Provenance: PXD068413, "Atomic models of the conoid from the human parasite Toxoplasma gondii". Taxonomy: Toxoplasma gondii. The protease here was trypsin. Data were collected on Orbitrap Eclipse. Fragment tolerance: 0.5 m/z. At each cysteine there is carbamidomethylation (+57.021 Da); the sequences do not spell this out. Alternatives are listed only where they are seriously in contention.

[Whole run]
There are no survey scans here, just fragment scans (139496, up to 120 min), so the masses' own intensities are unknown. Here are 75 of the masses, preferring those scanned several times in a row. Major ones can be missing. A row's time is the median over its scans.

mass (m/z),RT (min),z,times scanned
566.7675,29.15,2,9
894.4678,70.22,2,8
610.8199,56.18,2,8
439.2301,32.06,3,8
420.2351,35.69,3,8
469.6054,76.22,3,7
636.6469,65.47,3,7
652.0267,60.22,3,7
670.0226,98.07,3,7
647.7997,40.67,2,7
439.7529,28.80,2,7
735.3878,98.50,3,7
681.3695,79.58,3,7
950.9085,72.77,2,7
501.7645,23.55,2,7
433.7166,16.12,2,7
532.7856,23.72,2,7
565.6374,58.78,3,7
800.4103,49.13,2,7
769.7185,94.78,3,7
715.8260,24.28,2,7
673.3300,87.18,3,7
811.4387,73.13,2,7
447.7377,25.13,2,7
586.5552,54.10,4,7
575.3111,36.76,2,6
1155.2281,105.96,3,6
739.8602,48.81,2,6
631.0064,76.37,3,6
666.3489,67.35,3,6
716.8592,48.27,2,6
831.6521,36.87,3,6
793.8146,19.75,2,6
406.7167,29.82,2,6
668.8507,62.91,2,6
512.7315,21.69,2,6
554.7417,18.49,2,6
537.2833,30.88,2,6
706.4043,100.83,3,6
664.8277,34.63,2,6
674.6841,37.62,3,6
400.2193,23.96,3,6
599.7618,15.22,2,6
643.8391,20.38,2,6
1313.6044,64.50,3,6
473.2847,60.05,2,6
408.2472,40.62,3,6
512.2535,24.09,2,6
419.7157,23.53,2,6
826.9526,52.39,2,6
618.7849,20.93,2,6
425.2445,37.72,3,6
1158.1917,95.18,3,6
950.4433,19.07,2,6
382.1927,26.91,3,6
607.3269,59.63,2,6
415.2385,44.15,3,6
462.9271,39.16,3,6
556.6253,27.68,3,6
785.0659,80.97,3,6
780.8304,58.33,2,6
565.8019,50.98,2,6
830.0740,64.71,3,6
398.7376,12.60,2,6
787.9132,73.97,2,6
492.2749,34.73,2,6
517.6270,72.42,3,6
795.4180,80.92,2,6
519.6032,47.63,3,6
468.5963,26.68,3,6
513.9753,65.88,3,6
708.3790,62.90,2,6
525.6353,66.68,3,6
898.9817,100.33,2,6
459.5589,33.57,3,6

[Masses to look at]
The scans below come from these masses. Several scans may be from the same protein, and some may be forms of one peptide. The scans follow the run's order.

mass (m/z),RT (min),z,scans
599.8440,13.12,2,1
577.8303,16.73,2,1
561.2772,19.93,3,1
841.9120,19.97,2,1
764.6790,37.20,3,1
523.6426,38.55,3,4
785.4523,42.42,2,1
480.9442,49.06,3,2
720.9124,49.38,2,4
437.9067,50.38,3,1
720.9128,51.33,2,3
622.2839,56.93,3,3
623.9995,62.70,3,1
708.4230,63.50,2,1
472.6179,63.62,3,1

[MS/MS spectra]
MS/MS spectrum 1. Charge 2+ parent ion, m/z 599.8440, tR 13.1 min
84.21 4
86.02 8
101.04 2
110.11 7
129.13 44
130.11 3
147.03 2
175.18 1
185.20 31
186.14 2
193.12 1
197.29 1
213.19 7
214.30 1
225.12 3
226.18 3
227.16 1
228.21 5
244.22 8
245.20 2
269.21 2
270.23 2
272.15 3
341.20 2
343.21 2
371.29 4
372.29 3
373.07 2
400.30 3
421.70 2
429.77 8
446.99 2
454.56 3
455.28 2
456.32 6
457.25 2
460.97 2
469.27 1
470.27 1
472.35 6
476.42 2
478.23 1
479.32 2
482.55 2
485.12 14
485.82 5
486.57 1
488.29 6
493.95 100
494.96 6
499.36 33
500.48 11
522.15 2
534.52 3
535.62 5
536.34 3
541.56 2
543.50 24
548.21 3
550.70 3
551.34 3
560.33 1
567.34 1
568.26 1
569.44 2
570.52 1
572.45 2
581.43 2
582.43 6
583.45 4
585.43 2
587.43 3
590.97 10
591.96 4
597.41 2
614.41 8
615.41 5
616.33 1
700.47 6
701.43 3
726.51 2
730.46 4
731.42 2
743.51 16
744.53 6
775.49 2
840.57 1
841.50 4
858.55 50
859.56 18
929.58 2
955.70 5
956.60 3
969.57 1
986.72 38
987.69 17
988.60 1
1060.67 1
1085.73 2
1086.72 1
Proposed peptide: LVKDEDVRPK - 0.99
Ion assignments: 244.22: y2 +PK, 400.30: y3 +R, 499.36: y4 +V, 614.41: y5 +D, 743.51: y6 +E, 858.55: y7 +D, 429.77: y7^2, 986.72: y8 +K, 493.95: y8^2, 1085.73: y9 +V, 543.50: y9^2, 213.19: b2 +LV, 456.32: b4 +KD, 700.47: b6 +ED, 955.70: b8 +VR, 129.13: y1-H2O, 226.18: y2-H2O, 841.50: y7-NH3, 485.12: y8-H2O^2, 185.20: a2, 590.97: prec-H2O^2, 457.25: b4 M+1, 500.48: y4 M+1, 701.43: b6 M+1, 744.53: y6 M+1, 859.56: y7 M+1, 956.60: b8 M+1, 987.69: y8 M+1, 1086.72: y9 M+1

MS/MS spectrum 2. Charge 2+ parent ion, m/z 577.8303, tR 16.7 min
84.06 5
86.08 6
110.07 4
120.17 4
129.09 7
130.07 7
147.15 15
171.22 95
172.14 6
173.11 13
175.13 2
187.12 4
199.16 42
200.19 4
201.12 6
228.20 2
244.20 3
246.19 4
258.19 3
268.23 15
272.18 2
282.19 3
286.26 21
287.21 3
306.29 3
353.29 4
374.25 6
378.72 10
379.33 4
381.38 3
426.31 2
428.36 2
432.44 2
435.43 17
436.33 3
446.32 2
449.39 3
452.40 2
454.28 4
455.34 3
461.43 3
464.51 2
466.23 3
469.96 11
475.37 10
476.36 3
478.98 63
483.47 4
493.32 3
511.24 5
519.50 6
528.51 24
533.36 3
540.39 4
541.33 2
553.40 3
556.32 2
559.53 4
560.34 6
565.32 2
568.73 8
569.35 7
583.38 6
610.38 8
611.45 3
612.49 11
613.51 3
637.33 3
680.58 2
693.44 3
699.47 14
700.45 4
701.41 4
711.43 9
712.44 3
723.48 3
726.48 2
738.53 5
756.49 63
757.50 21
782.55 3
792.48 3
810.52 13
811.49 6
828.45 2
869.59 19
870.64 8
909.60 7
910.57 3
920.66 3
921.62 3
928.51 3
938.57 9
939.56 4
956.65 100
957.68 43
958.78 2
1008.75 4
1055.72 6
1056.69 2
Proposed peptide: VVSLGSHTGAVK - 0.99
Ion assignments: 147.15: y1 +K, 246.19: y2 +V, 374.25: y4 +GA, 475.37: y5 +T, 612.49: y6 +H, 699.47: y7 +S, 756.49: y8 +G, 378.72: y8^2, 869.59: y9 +L, 435.43: y9^2, 956.65: y10 +S, 478.98: y10^2, 1055.72: y11 +V, 528.51: y11^2, 199.16: b2 +VV, 286.26: b3 +S, 680.58: b7, 909.60: b10 +TGA, 1008.75: b11 +V, 738.53: y8-H2O, 938.57: y10-H2O, 469.96: y10-H2O^2, 268.23: b3-H2O, 381.38: b4-H2O, 171.22: a2, 258.19: a3, 428.36: a5, 810.52: a9, 568.73: prec-H2O^2, 86.08: Imm-L/I, 110.07: Imm-H, 476.36: y5 M+1, 613.51: y6 M+1, 700.45: y7 M+1, 757.50: y8 M+1, 870.64: y9 M+1, 910.57: b10 M+1, 957.68: y10 M+1, 1056.69: y11 M+1

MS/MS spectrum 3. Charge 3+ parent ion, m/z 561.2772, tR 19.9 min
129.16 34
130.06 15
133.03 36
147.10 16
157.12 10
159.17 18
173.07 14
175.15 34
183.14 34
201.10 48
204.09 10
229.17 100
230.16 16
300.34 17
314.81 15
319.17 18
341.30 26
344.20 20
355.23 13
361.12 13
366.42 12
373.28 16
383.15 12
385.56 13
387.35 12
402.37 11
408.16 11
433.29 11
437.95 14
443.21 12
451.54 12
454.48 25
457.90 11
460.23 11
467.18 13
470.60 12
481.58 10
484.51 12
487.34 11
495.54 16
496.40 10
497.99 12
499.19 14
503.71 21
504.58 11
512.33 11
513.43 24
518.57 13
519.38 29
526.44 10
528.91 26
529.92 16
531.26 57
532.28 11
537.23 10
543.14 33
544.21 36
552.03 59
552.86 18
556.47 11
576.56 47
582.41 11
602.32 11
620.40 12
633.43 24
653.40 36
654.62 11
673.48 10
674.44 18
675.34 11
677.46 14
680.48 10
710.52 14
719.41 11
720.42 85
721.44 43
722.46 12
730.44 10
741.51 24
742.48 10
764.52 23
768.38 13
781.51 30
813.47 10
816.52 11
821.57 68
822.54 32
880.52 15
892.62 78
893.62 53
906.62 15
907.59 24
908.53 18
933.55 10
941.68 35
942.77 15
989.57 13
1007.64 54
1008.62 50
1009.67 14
Proposed peptide: M[+15.9949]PQSAPICQAQLHGK - 0.99
Ion assignments: 147.10: y1 +K, 341.30: y3 +HG, 454.48: y4 +L, 582.41: y5 +Q, 653.40: y6 +A, 781.51: y7 +Q, 576.56: y10^2 +PIC, 719.41: y13^2 +QSA, 373.28: b3 +M[+15.9949]PQ, 460.23: b4 +S, 531.26: b5 +A, 741.51: b7 +PI, 451.54: b8^2 +C, 129.16: y1-H2O, 355.23: b3-H2O, 443.21: b4-NH3, 768.38: b14^2 or y14^2, 532.28: b5 M+1, 742.48: b7 M+1

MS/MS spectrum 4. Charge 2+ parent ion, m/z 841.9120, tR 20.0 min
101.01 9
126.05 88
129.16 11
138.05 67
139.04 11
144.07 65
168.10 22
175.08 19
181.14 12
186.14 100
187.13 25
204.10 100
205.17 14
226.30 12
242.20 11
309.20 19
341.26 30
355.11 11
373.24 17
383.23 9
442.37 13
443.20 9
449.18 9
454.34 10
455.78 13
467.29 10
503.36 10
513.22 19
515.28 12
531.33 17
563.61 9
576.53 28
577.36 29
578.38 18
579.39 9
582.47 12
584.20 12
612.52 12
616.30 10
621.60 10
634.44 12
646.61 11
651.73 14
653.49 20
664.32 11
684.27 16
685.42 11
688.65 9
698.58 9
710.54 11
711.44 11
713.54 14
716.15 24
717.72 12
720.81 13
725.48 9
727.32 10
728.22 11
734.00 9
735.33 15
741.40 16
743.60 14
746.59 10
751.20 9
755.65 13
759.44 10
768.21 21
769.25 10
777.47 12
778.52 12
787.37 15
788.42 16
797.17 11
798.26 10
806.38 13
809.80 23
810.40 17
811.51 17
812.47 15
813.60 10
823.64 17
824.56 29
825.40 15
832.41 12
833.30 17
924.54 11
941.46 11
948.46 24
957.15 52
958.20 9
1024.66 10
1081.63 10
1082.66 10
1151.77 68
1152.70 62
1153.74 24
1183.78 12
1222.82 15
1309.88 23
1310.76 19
Proposed peptide: M[+15.9949]PQSAPICQAQLHGK selected as M+1 - 0.99
Ion assignments: 204.10: y2 +GK, 341.26: y3 +H, 454.34: y4 +L, 582.47: y5 +Q, 653.49: y6 +A, 941.46: y8 +CQ, 1151.77: y10 +PI, 576.53: y10^2, 1222.82: y11 +A, 1309.88: y12 +S, 373.24: b3 +M[+15.9949]PQ, 531.33: b5 +SA, 741.40: b7 +PI, 129.16: y1-H2O, 186.14: y2-H2O, 355.11: b3-H2O, 442.37: b4-H2O, 513.22: b5-H2O, 1082.66: b10-H2O, 503.36: a5, 832.41: prec-H2O^2, 1152.70: y10 M+1, 1310.76: y12 M+1

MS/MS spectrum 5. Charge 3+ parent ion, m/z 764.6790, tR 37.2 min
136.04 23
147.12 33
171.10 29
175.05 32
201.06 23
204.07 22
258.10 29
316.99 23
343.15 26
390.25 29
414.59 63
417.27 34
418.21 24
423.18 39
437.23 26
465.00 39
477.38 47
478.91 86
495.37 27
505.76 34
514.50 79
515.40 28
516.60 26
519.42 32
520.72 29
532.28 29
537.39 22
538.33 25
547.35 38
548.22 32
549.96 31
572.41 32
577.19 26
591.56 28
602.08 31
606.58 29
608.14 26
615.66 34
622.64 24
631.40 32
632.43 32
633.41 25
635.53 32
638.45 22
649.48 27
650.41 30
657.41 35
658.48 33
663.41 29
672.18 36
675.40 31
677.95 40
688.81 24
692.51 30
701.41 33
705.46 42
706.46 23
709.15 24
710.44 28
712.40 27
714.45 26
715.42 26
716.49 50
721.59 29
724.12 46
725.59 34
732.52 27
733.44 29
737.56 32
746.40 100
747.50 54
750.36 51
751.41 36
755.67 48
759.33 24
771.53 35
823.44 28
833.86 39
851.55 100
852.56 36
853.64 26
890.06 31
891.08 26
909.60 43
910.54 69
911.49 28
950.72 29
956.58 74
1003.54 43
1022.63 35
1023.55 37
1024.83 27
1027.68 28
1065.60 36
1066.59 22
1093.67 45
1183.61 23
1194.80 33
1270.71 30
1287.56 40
Proposed peptide: CHVM[+15.9949]LGGGQAAEDVTTTASGEGK - 0.99
Ion assignments: 147.12: y1 +K, 204.07: y2 +G, 390.25: y4 +GE, 477.38: y5 +S, 649.48: y7 +TA, 750.36: y8 +T, 851.55: y9 +T, 950.72: y10 +V, 1065.60: y11 +D, 1194.80: y12 +E, 657.41: b5, 714.45: b6 +G, 771.53: b7 +G, 956.58: b9 +GQ, 478.91: b9^2, 1027.68: b10 +A, 514.50: b10^2, 549.96: b11^2 +A, 672.18: b13^2 +ED, 721.59: b14^2 +V, 712.40: b14-H2O^2, 852.56: y9 M+1

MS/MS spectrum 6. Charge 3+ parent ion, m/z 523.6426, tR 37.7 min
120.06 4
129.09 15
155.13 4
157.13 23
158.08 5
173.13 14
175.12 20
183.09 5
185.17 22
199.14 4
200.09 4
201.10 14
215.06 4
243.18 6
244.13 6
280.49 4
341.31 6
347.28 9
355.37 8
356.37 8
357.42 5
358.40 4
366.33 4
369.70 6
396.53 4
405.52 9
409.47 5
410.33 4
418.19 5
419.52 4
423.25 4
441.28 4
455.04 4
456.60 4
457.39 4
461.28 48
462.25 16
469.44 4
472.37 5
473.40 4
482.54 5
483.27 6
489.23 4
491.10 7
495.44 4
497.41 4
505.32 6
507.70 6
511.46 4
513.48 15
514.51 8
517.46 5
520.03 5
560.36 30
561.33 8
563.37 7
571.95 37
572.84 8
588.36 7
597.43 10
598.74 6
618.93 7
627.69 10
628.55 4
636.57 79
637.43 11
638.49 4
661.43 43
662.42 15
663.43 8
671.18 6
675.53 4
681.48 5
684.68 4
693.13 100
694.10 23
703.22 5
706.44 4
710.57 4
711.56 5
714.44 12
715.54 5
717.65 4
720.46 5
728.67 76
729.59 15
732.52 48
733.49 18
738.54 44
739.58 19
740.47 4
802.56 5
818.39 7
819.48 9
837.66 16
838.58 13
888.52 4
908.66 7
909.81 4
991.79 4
Proposed peptide: KLLTGPAGVATVNATR - 0.99
Ion assignments: 175.12: y1 +R, 347.28: y3 +AT, 461.28: y4 +N, 560.36: y5 +V, 661.43: y6 +T, 732.52: y7 +A, 888.52: y9 +GV, 355.37: b3 +KLL, 513.48: b5 +TG, 681.48: b7 +PA, 738.54: b8 +G, 837.66: b9 +V, 908.66: b10 +A, 157.13: y1-H2O, 714.44: y7-H2O, 495.44: b5-H2O, 462.25: y4 M+1, 561.33: y5 M+1, 662.42: y6 M+1, 733.49: y7 M+1, 739.58: b8 M+1, 909.81: b10 M+1

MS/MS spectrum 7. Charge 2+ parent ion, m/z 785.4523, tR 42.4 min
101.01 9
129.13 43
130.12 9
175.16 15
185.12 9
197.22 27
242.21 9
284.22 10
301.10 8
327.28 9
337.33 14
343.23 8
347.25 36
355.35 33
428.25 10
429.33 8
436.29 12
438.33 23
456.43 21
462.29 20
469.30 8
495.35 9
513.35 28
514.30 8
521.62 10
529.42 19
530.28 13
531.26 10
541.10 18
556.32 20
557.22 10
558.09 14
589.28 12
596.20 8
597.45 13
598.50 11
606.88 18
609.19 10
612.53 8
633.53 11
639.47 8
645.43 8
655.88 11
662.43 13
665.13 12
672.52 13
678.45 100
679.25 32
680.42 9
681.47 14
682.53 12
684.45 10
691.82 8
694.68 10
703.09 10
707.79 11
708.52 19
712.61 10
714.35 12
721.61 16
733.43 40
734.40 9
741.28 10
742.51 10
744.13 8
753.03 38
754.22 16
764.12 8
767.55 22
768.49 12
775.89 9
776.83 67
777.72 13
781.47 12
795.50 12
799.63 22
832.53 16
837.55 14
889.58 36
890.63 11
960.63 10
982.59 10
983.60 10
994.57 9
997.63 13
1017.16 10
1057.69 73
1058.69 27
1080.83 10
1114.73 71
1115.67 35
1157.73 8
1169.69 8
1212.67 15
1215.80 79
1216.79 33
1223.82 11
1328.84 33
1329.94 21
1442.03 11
Compared with scan 6, the neutral mass is about 0.98 Da heavier. The peaks in common include scan 6's b3, b5, b7, b9, y1 and y3.
Proposed peptide: KLLTGPAGVATVN[+0.9840]ATR - 0.99
Ion assignments: 175.16: y1 +R, 347.25: y3 +AT, 462.29: y4 +N[+0.9840], 662.43: y6 +TV, 733.43: y7 +A, 832.53: y8 +V, 889.58: y9 +G, 960.63: y10 +A, 1057.69: y11 +P, 529.42: y11^2, 1114.73: y12 +G, 558.09: y12^2, 1215.80: y13 +T, 1328.84: y14 +L, 665.13: y14^2, 1442.03: y15 +L, 242.21: b2 +KL, 355.35: b3 +L, 456.43: b4 +T, 513.35: b5 +G, 681.47: b7 +PA, 837.55: b9 +GV, 1223.82: b13, 645.43: y6-NH3, 337.33: b3-H2O, 438.33: b4-H2O, 495.35: b5-H2O, 327.28: a3, 721.61: y15^2 or b8-NH3, 776.83: prec-H2O^2, 514.30: b5 M+1, 734.40: y7 M+1, 1058.69: y11 M+1, 1115.67: y12 M+1, 1216.79: y13 M+1, 1329.94: y14 M+1

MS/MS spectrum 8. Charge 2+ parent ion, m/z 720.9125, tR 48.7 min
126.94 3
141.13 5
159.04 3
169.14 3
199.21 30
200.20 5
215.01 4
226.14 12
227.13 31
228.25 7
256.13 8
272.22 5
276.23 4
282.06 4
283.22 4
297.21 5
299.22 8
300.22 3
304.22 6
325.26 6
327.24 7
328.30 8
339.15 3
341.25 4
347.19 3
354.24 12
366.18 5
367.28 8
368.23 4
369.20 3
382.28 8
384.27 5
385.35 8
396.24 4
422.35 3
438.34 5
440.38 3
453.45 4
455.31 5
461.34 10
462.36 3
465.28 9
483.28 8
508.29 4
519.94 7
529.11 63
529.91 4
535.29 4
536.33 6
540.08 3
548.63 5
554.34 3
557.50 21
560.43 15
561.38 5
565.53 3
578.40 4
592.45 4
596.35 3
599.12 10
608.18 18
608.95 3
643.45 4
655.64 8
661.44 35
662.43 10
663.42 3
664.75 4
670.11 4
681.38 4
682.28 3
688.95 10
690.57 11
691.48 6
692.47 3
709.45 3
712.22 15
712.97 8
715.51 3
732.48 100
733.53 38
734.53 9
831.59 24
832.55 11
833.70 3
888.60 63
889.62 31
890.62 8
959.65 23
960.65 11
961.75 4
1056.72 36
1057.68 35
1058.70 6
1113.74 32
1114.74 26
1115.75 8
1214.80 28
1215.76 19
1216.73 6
Against scan 6, the neutral mass is about 128.10 Da lighter. Shared peaks include scan 6's y4, y5, y6, y7 and y9. Moved by the same mass: scan 6's b3 to 227.13 (b2 here), b5 to 385.35 (b4 here), b9 to 709.45 (b8 here).
Proposed peptide: LLTGPAGVATVNATR - 0.99
Ion assignments: 276.23: y2 +TR, 461.34: y4 +NA, 560.43: y5 +V, 661.44: y6 +T, 732.48: y7 +A, 831.59: y8 +V, 888.60: y9 +G, 959.65: y10 +A, 1056.72: y11 +P, 529.11: y11^2, 1113.74: y12 +G, 557.50: y12^2, 1214.80: y13 +T, 608.18: y13^2, 227.13: b2 +LL, 328.30: b3 +T, 385.35: b4 +G, 709.45: b8, 643.45: y6-H2O, 715.51: y7-NH3, 599.12: y13-H2O^2, 655.64: y14-H2O^2, 592.45: b7-H2O, 199.21: a2, 712.22: prec-H2O^2, 462.36: y4 M+1, 561.38: y5 M+1, 662.43: y6 M+1, 733.53: y7 M+1, 832.55: y8 M+1, 889.62: y9 M+1, 960.65: y10 M+1, 1114.74: y12 M+1, 1215.76: y13 M+1

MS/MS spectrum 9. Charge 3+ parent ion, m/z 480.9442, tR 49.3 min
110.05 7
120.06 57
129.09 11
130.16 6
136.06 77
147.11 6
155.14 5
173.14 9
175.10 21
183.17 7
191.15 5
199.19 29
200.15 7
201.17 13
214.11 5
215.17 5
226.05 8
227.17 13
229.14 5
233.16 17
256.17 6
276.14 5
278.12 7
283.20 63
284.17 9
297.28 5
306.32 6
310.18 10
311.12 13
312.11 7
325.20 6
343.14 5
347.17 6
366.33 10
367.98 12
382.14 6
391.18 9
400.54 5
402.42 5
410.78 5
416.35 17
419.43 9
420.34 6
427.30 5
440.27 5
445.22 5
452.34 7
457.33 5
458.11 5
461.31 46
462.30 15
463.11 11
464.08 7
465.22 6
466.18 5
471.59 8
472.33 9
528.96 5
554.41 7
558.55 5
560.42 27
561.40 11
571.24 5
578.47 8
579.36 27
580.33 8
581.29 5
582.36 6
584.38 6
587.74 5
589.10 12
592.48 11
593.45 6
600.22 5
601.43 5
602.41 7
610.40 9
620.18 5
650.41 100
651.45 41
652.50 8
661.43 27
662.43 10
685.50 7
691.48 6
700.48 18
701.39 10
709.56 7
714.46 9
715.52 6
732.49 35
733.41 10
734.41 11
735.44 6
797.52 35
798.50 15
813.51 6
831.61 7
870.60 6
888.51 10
Same neutral mass as scan 8, in a different charge state. The peaks in common include scan 8's y2, y4, y5, y6, y7, y8, y9 and y11^2.
Proposed peptide: LLTGPAGVATVNATR - 0.99
Ion assignments: 175.10: y1 +R, 276.14: y2 +T, 347.17: y3 +A, 461.31: y4 +N, 560.42: y5 +V, 661.43: y6 +T, 732.49: y7 +A, 831.61: y8 +V, 416.35: y8^2, 888.51: y9 +G, 528.96: y11^2 +PA, 227.17: b2 +LL, 610.40: b7, 709.56: b8 +V, 714.46: y7-H2O, 310.18: b3-H2O, 691.48: b8-H2O, 199.19: a2, 462.30: y4 M+1, 561.40: y5 M+1, 662.43: y6 M+1, 733.41: y7 M+1

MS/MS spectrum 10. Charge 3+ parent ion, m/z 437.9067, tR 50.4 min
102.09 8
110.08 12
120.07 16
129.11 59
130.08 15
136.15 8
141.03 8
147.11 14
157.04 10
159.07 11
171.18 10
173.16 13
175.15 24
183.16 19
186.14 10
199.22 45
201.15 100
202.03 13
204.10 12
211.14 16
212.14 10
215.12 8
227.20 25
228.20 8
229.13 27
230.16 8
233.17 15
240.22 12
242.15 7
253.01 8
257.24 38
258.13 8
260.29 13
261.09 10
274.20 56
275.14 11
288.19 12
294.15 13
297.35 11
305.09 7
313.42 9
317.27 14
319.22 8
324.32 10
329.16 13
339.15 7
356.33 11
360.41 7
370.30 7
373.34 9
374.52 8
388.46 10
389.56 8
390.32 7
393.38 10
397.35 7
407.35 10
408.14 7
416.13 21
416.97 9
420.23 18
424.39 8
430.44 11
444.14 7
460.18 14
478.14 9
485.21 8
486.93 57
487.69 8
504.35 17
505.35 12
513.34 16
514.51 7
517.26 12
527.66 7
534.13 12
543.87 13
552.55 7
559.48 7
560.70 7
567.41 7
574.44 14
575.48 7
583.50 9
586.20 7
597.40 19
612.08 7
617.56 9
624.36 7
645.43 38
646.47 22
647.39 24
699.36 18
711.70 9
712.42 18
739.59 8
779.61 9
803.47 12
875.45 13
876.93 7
Proposed peptide: unassigned

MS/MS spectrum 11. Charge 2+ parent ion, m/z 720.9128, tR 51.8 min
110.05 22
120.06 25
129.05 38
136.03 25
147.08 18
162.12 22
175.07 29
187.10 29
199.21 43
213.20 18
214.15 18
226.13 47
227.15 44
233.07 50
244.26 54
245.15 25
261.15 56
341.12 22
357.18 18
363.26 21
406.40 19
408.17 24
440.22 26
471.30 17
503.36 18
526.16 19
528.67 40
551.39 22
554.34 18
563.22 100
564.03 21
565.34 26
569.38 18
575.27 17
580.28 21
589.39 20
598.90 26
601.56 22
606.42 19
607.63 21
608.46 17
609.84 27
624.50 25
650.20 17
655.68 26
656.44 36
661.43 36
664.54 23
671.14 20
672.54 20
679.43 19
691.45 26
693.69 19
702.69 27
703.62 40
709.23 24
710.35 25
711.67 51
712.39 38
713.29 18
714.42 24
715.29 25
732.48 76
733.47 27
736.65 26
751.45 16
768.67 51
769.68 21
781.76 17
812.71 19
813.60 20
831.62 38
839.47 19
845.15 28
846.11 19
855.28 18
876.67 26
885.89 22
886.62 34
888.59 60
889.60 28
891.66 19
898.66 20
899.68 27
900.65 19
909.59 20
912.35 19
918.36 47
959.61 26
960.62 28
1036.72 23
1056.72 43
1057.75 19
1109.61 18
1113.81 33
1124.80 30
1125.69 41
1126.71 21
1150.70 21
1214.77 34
The same neutral mass as scan 9, in a different charge state, but 2 min later. Shared peaks include scan 9's y1, y6, y7, y8 and y9.
Proposed peptide: LLTGPAGVATVNATR - 0.99
Ion assignments: 175.07: y1 +R, 661.43: y6, 732.48: y7 +A, 831.62: y8 +V, 888.59: y9 +G, 959.61: y10 +A, 1056.72: y11 +P, 1113.81: y12 +G, 1214.77: y13 +T, 664.54: y14^2 +L, 813.60: y8-H2O, 691.45: b8-H2O, 199.21: a2, 711.67: prec-H2O^2, 733.47: y7 M+1, 889.60: y9 M+1, 1057.75: y11 M+1

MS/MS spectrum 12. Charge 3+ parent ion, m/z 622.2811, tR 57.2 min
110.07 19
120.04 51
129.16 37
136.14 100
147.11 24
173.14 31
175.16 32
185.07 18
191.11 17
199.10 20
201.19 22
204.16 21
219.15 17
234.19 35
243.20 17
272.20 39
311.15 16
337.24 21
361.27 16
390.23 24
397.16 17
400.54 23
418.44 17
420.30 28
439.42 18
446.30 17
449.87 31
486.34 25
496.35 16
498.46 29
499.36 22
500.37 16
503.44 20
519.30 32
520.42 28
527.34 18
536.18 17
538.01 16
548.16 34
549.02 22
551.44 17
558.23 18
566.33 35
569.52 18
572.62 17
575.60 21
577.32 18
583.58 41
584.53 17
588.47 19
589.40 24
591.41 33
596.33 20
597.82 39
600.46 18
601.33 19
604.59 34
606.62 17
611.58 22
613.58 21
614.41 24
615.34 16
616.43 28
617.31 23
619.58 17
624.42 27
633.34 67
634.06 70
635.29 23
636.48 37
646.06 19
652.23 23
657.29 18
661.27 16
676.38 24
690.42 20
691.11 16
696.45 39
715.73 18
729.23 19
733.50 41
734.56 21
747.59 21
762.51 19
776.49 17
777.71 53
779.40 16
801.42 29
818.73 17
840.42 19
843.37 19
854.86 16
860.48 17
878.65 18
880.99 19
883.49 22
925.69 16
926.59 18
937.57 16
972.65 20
Proposed peptide: AFAM[+15.9949]DNSDTYLTVADSK - 0.99
Ion assignments: 147.11: y1 +K, 234.19: y2 +S, 175.16: y3^2 +D, 420.30: y4 +A, 519.30: y5 +V, 733.50: y7 +LT, 600.46: y11^2, 657.29: y12^2 +N, 219.15: b2 +AF, 129.16: y1-H2O, 201.19: b2-H2O, 272.20: b3-H2O, 191.11: a2, 120.04: Imm-F, 136.14: Imm-Y, 734.56: y7 M+1

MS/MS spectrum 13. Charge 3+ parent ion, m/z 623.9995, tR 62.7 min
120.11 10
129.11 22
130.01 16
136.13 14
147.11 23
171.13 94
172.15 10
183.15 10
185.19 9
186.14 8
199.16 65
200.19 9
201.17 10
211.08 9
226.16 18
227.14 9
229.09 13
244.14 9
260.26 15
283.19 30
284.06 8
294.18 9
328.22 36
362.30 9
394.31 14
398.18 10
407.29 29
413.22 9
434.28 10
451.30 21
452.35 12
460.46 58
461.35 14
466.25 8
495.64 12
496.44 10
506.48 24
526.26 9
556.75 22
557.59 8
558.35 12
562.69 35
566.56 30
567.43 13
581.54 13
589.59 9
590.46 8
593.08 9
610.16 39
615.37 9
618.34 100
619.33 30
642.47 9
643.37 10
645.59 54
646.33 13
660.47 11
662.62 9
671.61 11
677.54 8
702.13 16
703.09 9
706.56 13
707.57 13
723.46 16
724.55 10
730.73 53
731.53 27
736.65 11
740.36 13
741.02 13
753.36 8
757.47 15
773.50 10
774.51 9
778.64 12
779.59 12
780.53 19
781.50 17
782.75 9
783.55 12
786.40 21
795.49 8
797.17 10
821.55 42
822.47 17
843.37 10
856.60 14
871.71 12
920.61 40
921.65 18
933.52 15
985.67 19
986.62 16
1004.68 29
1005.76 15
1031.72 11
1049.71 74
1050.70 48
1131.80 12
Proposed peptide: QGPQGLASPDFRDQILK - 0.99
Ion assignments: 147.11: y1 +K, 260.26: y2 +L, 460.46: y7^2, 566.56: y9^2 +PD, 610.16: y10^2 +S, 645.59: y11^2 +A, 702.13: y12^2 +L, 730.73: y13^2 +G, 562.69: y15^3 +PQ, 871.71: y16^2 +G, 283.19: b3 +QGP, 129.11: y1-H2O, 618.34: prec-H2O^3, 120.11: Imm-F

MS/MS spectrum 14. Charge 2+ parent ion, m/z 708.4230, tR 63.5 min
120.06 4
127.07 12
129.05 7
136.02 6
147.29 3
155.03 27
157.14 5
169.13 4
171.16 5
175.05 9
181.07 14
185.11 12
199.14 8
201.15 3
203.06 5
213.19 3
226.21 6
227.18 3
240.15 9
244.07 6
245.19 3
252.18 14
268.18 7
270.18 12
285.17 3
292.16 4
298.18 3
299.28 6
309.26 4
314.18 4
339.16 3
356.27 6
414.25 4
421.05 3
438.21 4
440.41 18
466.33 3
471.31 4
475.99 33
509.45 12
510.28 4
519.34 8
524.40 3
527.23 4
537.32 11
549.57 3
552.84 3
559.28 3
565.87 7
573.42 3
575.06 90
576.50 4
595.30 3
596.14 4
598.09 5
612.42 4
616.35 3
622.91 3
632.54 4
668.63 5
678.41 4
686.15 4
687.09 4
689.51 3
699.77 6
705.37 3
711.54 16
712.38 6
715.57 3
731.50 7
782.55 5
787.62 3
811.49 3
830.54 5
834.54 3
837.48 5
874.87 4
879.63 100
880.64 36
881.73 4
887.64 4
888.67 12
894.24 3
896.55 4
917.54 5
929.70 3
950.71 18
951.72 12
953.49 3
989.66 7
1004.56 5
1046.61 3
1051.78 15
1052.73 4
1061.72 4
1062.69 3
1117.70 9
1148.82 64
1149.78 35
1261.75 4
Proposed peptide: GPIPTAPAPQIVVR - 0.99
Ion assignments: 175.05: y1 +R, 711.54: y6, 782.55: y7 +A, 879.63: y8 +P, 440.41: y8^2, 950.71: y9 +A, 475.99: y9^2, 1051.78: y10 +T, 1148.82: y11 +P, 575.06: y11^2, 1261.75: y12 +I, 155.03: b2 +GP, 268.18: b3 +I, 466.33: b5 +PT, 537.32: b6 +A, 705.37: b8 +PA, 157.14: y1-H2O, 356.27: y3-NH3, 519.34: b6-H2O, 616.35: b7-H2O, 127.07: a2, 240.15: a3, 509.45: a6, 712.38: y6 M+1, 880.64: y8 M+1, 951.72: y9 M+1, 1052.73: y10 M+1, 1149.78: y11 M+1

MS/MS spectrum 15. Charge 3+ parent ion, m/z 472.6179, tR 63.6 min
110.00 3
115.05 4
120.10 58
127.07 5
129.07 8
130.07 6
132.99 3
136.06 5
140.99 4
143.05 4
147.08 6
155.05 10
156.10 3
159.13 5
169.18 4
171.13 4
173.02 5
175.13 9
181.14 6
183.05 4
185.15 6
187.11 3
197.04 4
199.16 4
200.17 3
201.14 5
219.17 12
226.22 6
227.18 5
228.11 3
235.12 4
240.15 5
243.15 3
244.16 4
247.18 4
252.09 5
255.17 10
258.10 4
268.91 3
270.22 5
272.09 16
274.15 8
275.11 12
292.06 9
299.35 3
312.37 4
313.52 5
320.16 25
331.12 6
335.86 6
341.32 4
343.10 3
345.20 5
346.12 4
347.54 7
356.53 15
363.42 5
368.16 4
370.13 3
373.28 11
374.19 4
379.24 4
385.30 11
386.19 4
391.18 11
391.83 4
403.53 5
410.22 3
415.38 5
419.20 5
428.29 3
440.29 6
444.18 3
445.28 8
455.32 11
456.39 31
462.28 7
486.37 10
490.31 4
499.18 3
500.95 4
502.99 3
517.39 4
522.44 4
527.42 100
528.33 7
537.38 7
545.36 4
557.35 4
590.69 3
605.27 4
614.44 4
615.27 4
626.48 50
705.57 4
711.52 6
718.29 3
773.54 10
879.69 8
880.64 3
The same neutral mass as scan 14, at another charge and at about the same time. The peaks in common include that scan's b2, b6, y1 and y6.
Proposed peptide: GPIPTAPAPQIVVR - 0.90
Ion assignments: 175.13: y1 +R, 274.15: y2 +V, 373.28: y3 +V, 486.37: y4 +I, 614.44: y5 +Q, 711.52: y6 +P, 356.53: y6^2, 155.05: b2 +GP, 537.38: b6, 374.19: y3 M+1

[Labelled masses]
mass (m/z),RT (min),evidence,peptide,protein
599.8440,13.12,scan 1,LVKDEDVRPK,"Mitotic checkpoint protein, BUB3 family protein (A0A125YYJ8)"
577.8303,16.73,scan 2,VVSLGSHTGAVK,"Mitotic checkpoint protein, BUB3 family protein (A0A125YYJ8)"
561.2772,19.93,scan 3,M[+15.9949]PQSAPICQAQLHGK,"Mitotic checkpoint protein, BUB3 family protein (A0A125YYJ8)"
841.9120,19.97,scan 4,M[+15.9949]PQSAPICQAQLHGK selected as M+1,"Mitotic checkpoint protein, BUB3 family protein (A0A125YYJ8)"
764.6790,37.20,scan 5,CHVM[+15.9949]LGGGQAAEDVTTTASGEGK,Eukaryotic translation initiation factor 3 subunit I (A0A125YIM1)
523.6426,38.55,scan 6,KLLTGPAGVATVNATR,"Myosin regulatory light chain, putative (A0A125YT29)"
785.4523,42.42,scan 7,KLLTGPAGVATVN[+0.9840]ATR,"Myosin regulatory light chain, putative (A0A125YT29)"
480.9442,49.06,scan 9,LLTGPAGVATVNATR,"Myosin regulatory light chain, putative (A0A125YT29)"
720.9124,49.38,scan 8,LLTGPAGVATVNATR,"Myosin regulatory light chain, putative (A0A125YT29)"
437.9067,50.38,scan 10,unlabelled,-
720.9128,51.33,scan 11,LLTGPAGVATVNATR,"Myosin regulatory light chain, putative (A0A125YT29)"
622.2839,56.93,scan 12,AFAM[+15.9949]DNSDTYLTVADSK,"Mitotic checkpoint protein, BUB3 family protein (A0A125YYJ8)"
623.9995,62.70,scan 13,QGPQGLASPDFRDQILK,"Mitotic checkpoint protein, BUB3 family protein (A0A125YYJ8)"
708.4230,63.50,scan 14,GPIPTAPAPQIVVR,"Mitotic checkpoint protein, BUB3 family protein (A0A125YYJ8)"
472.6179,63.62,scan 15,GPIPTAPAPQIVVR,"Mitotic checkpoint protein, BUB3 family protein (A0A125YYJ8)"

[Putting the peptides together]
- Scans 1, 2, 3, 4, 12, 13, 14 and 15: 6 peptides of Mitotic checkpoint protein, BUB3 family protein (TGME49_245470, A0A125YYJ8). These scans cover residues 87-98, 125-156, 166-182 and 305-328 of its 332 residues.
- Scans 6, 7, 8, 9 and 11: 2 peptides of Myosin regulatory light chain, putative (TGME49_315780, A0A125YT29). These scans cover residues 191-206 of its 206 residues.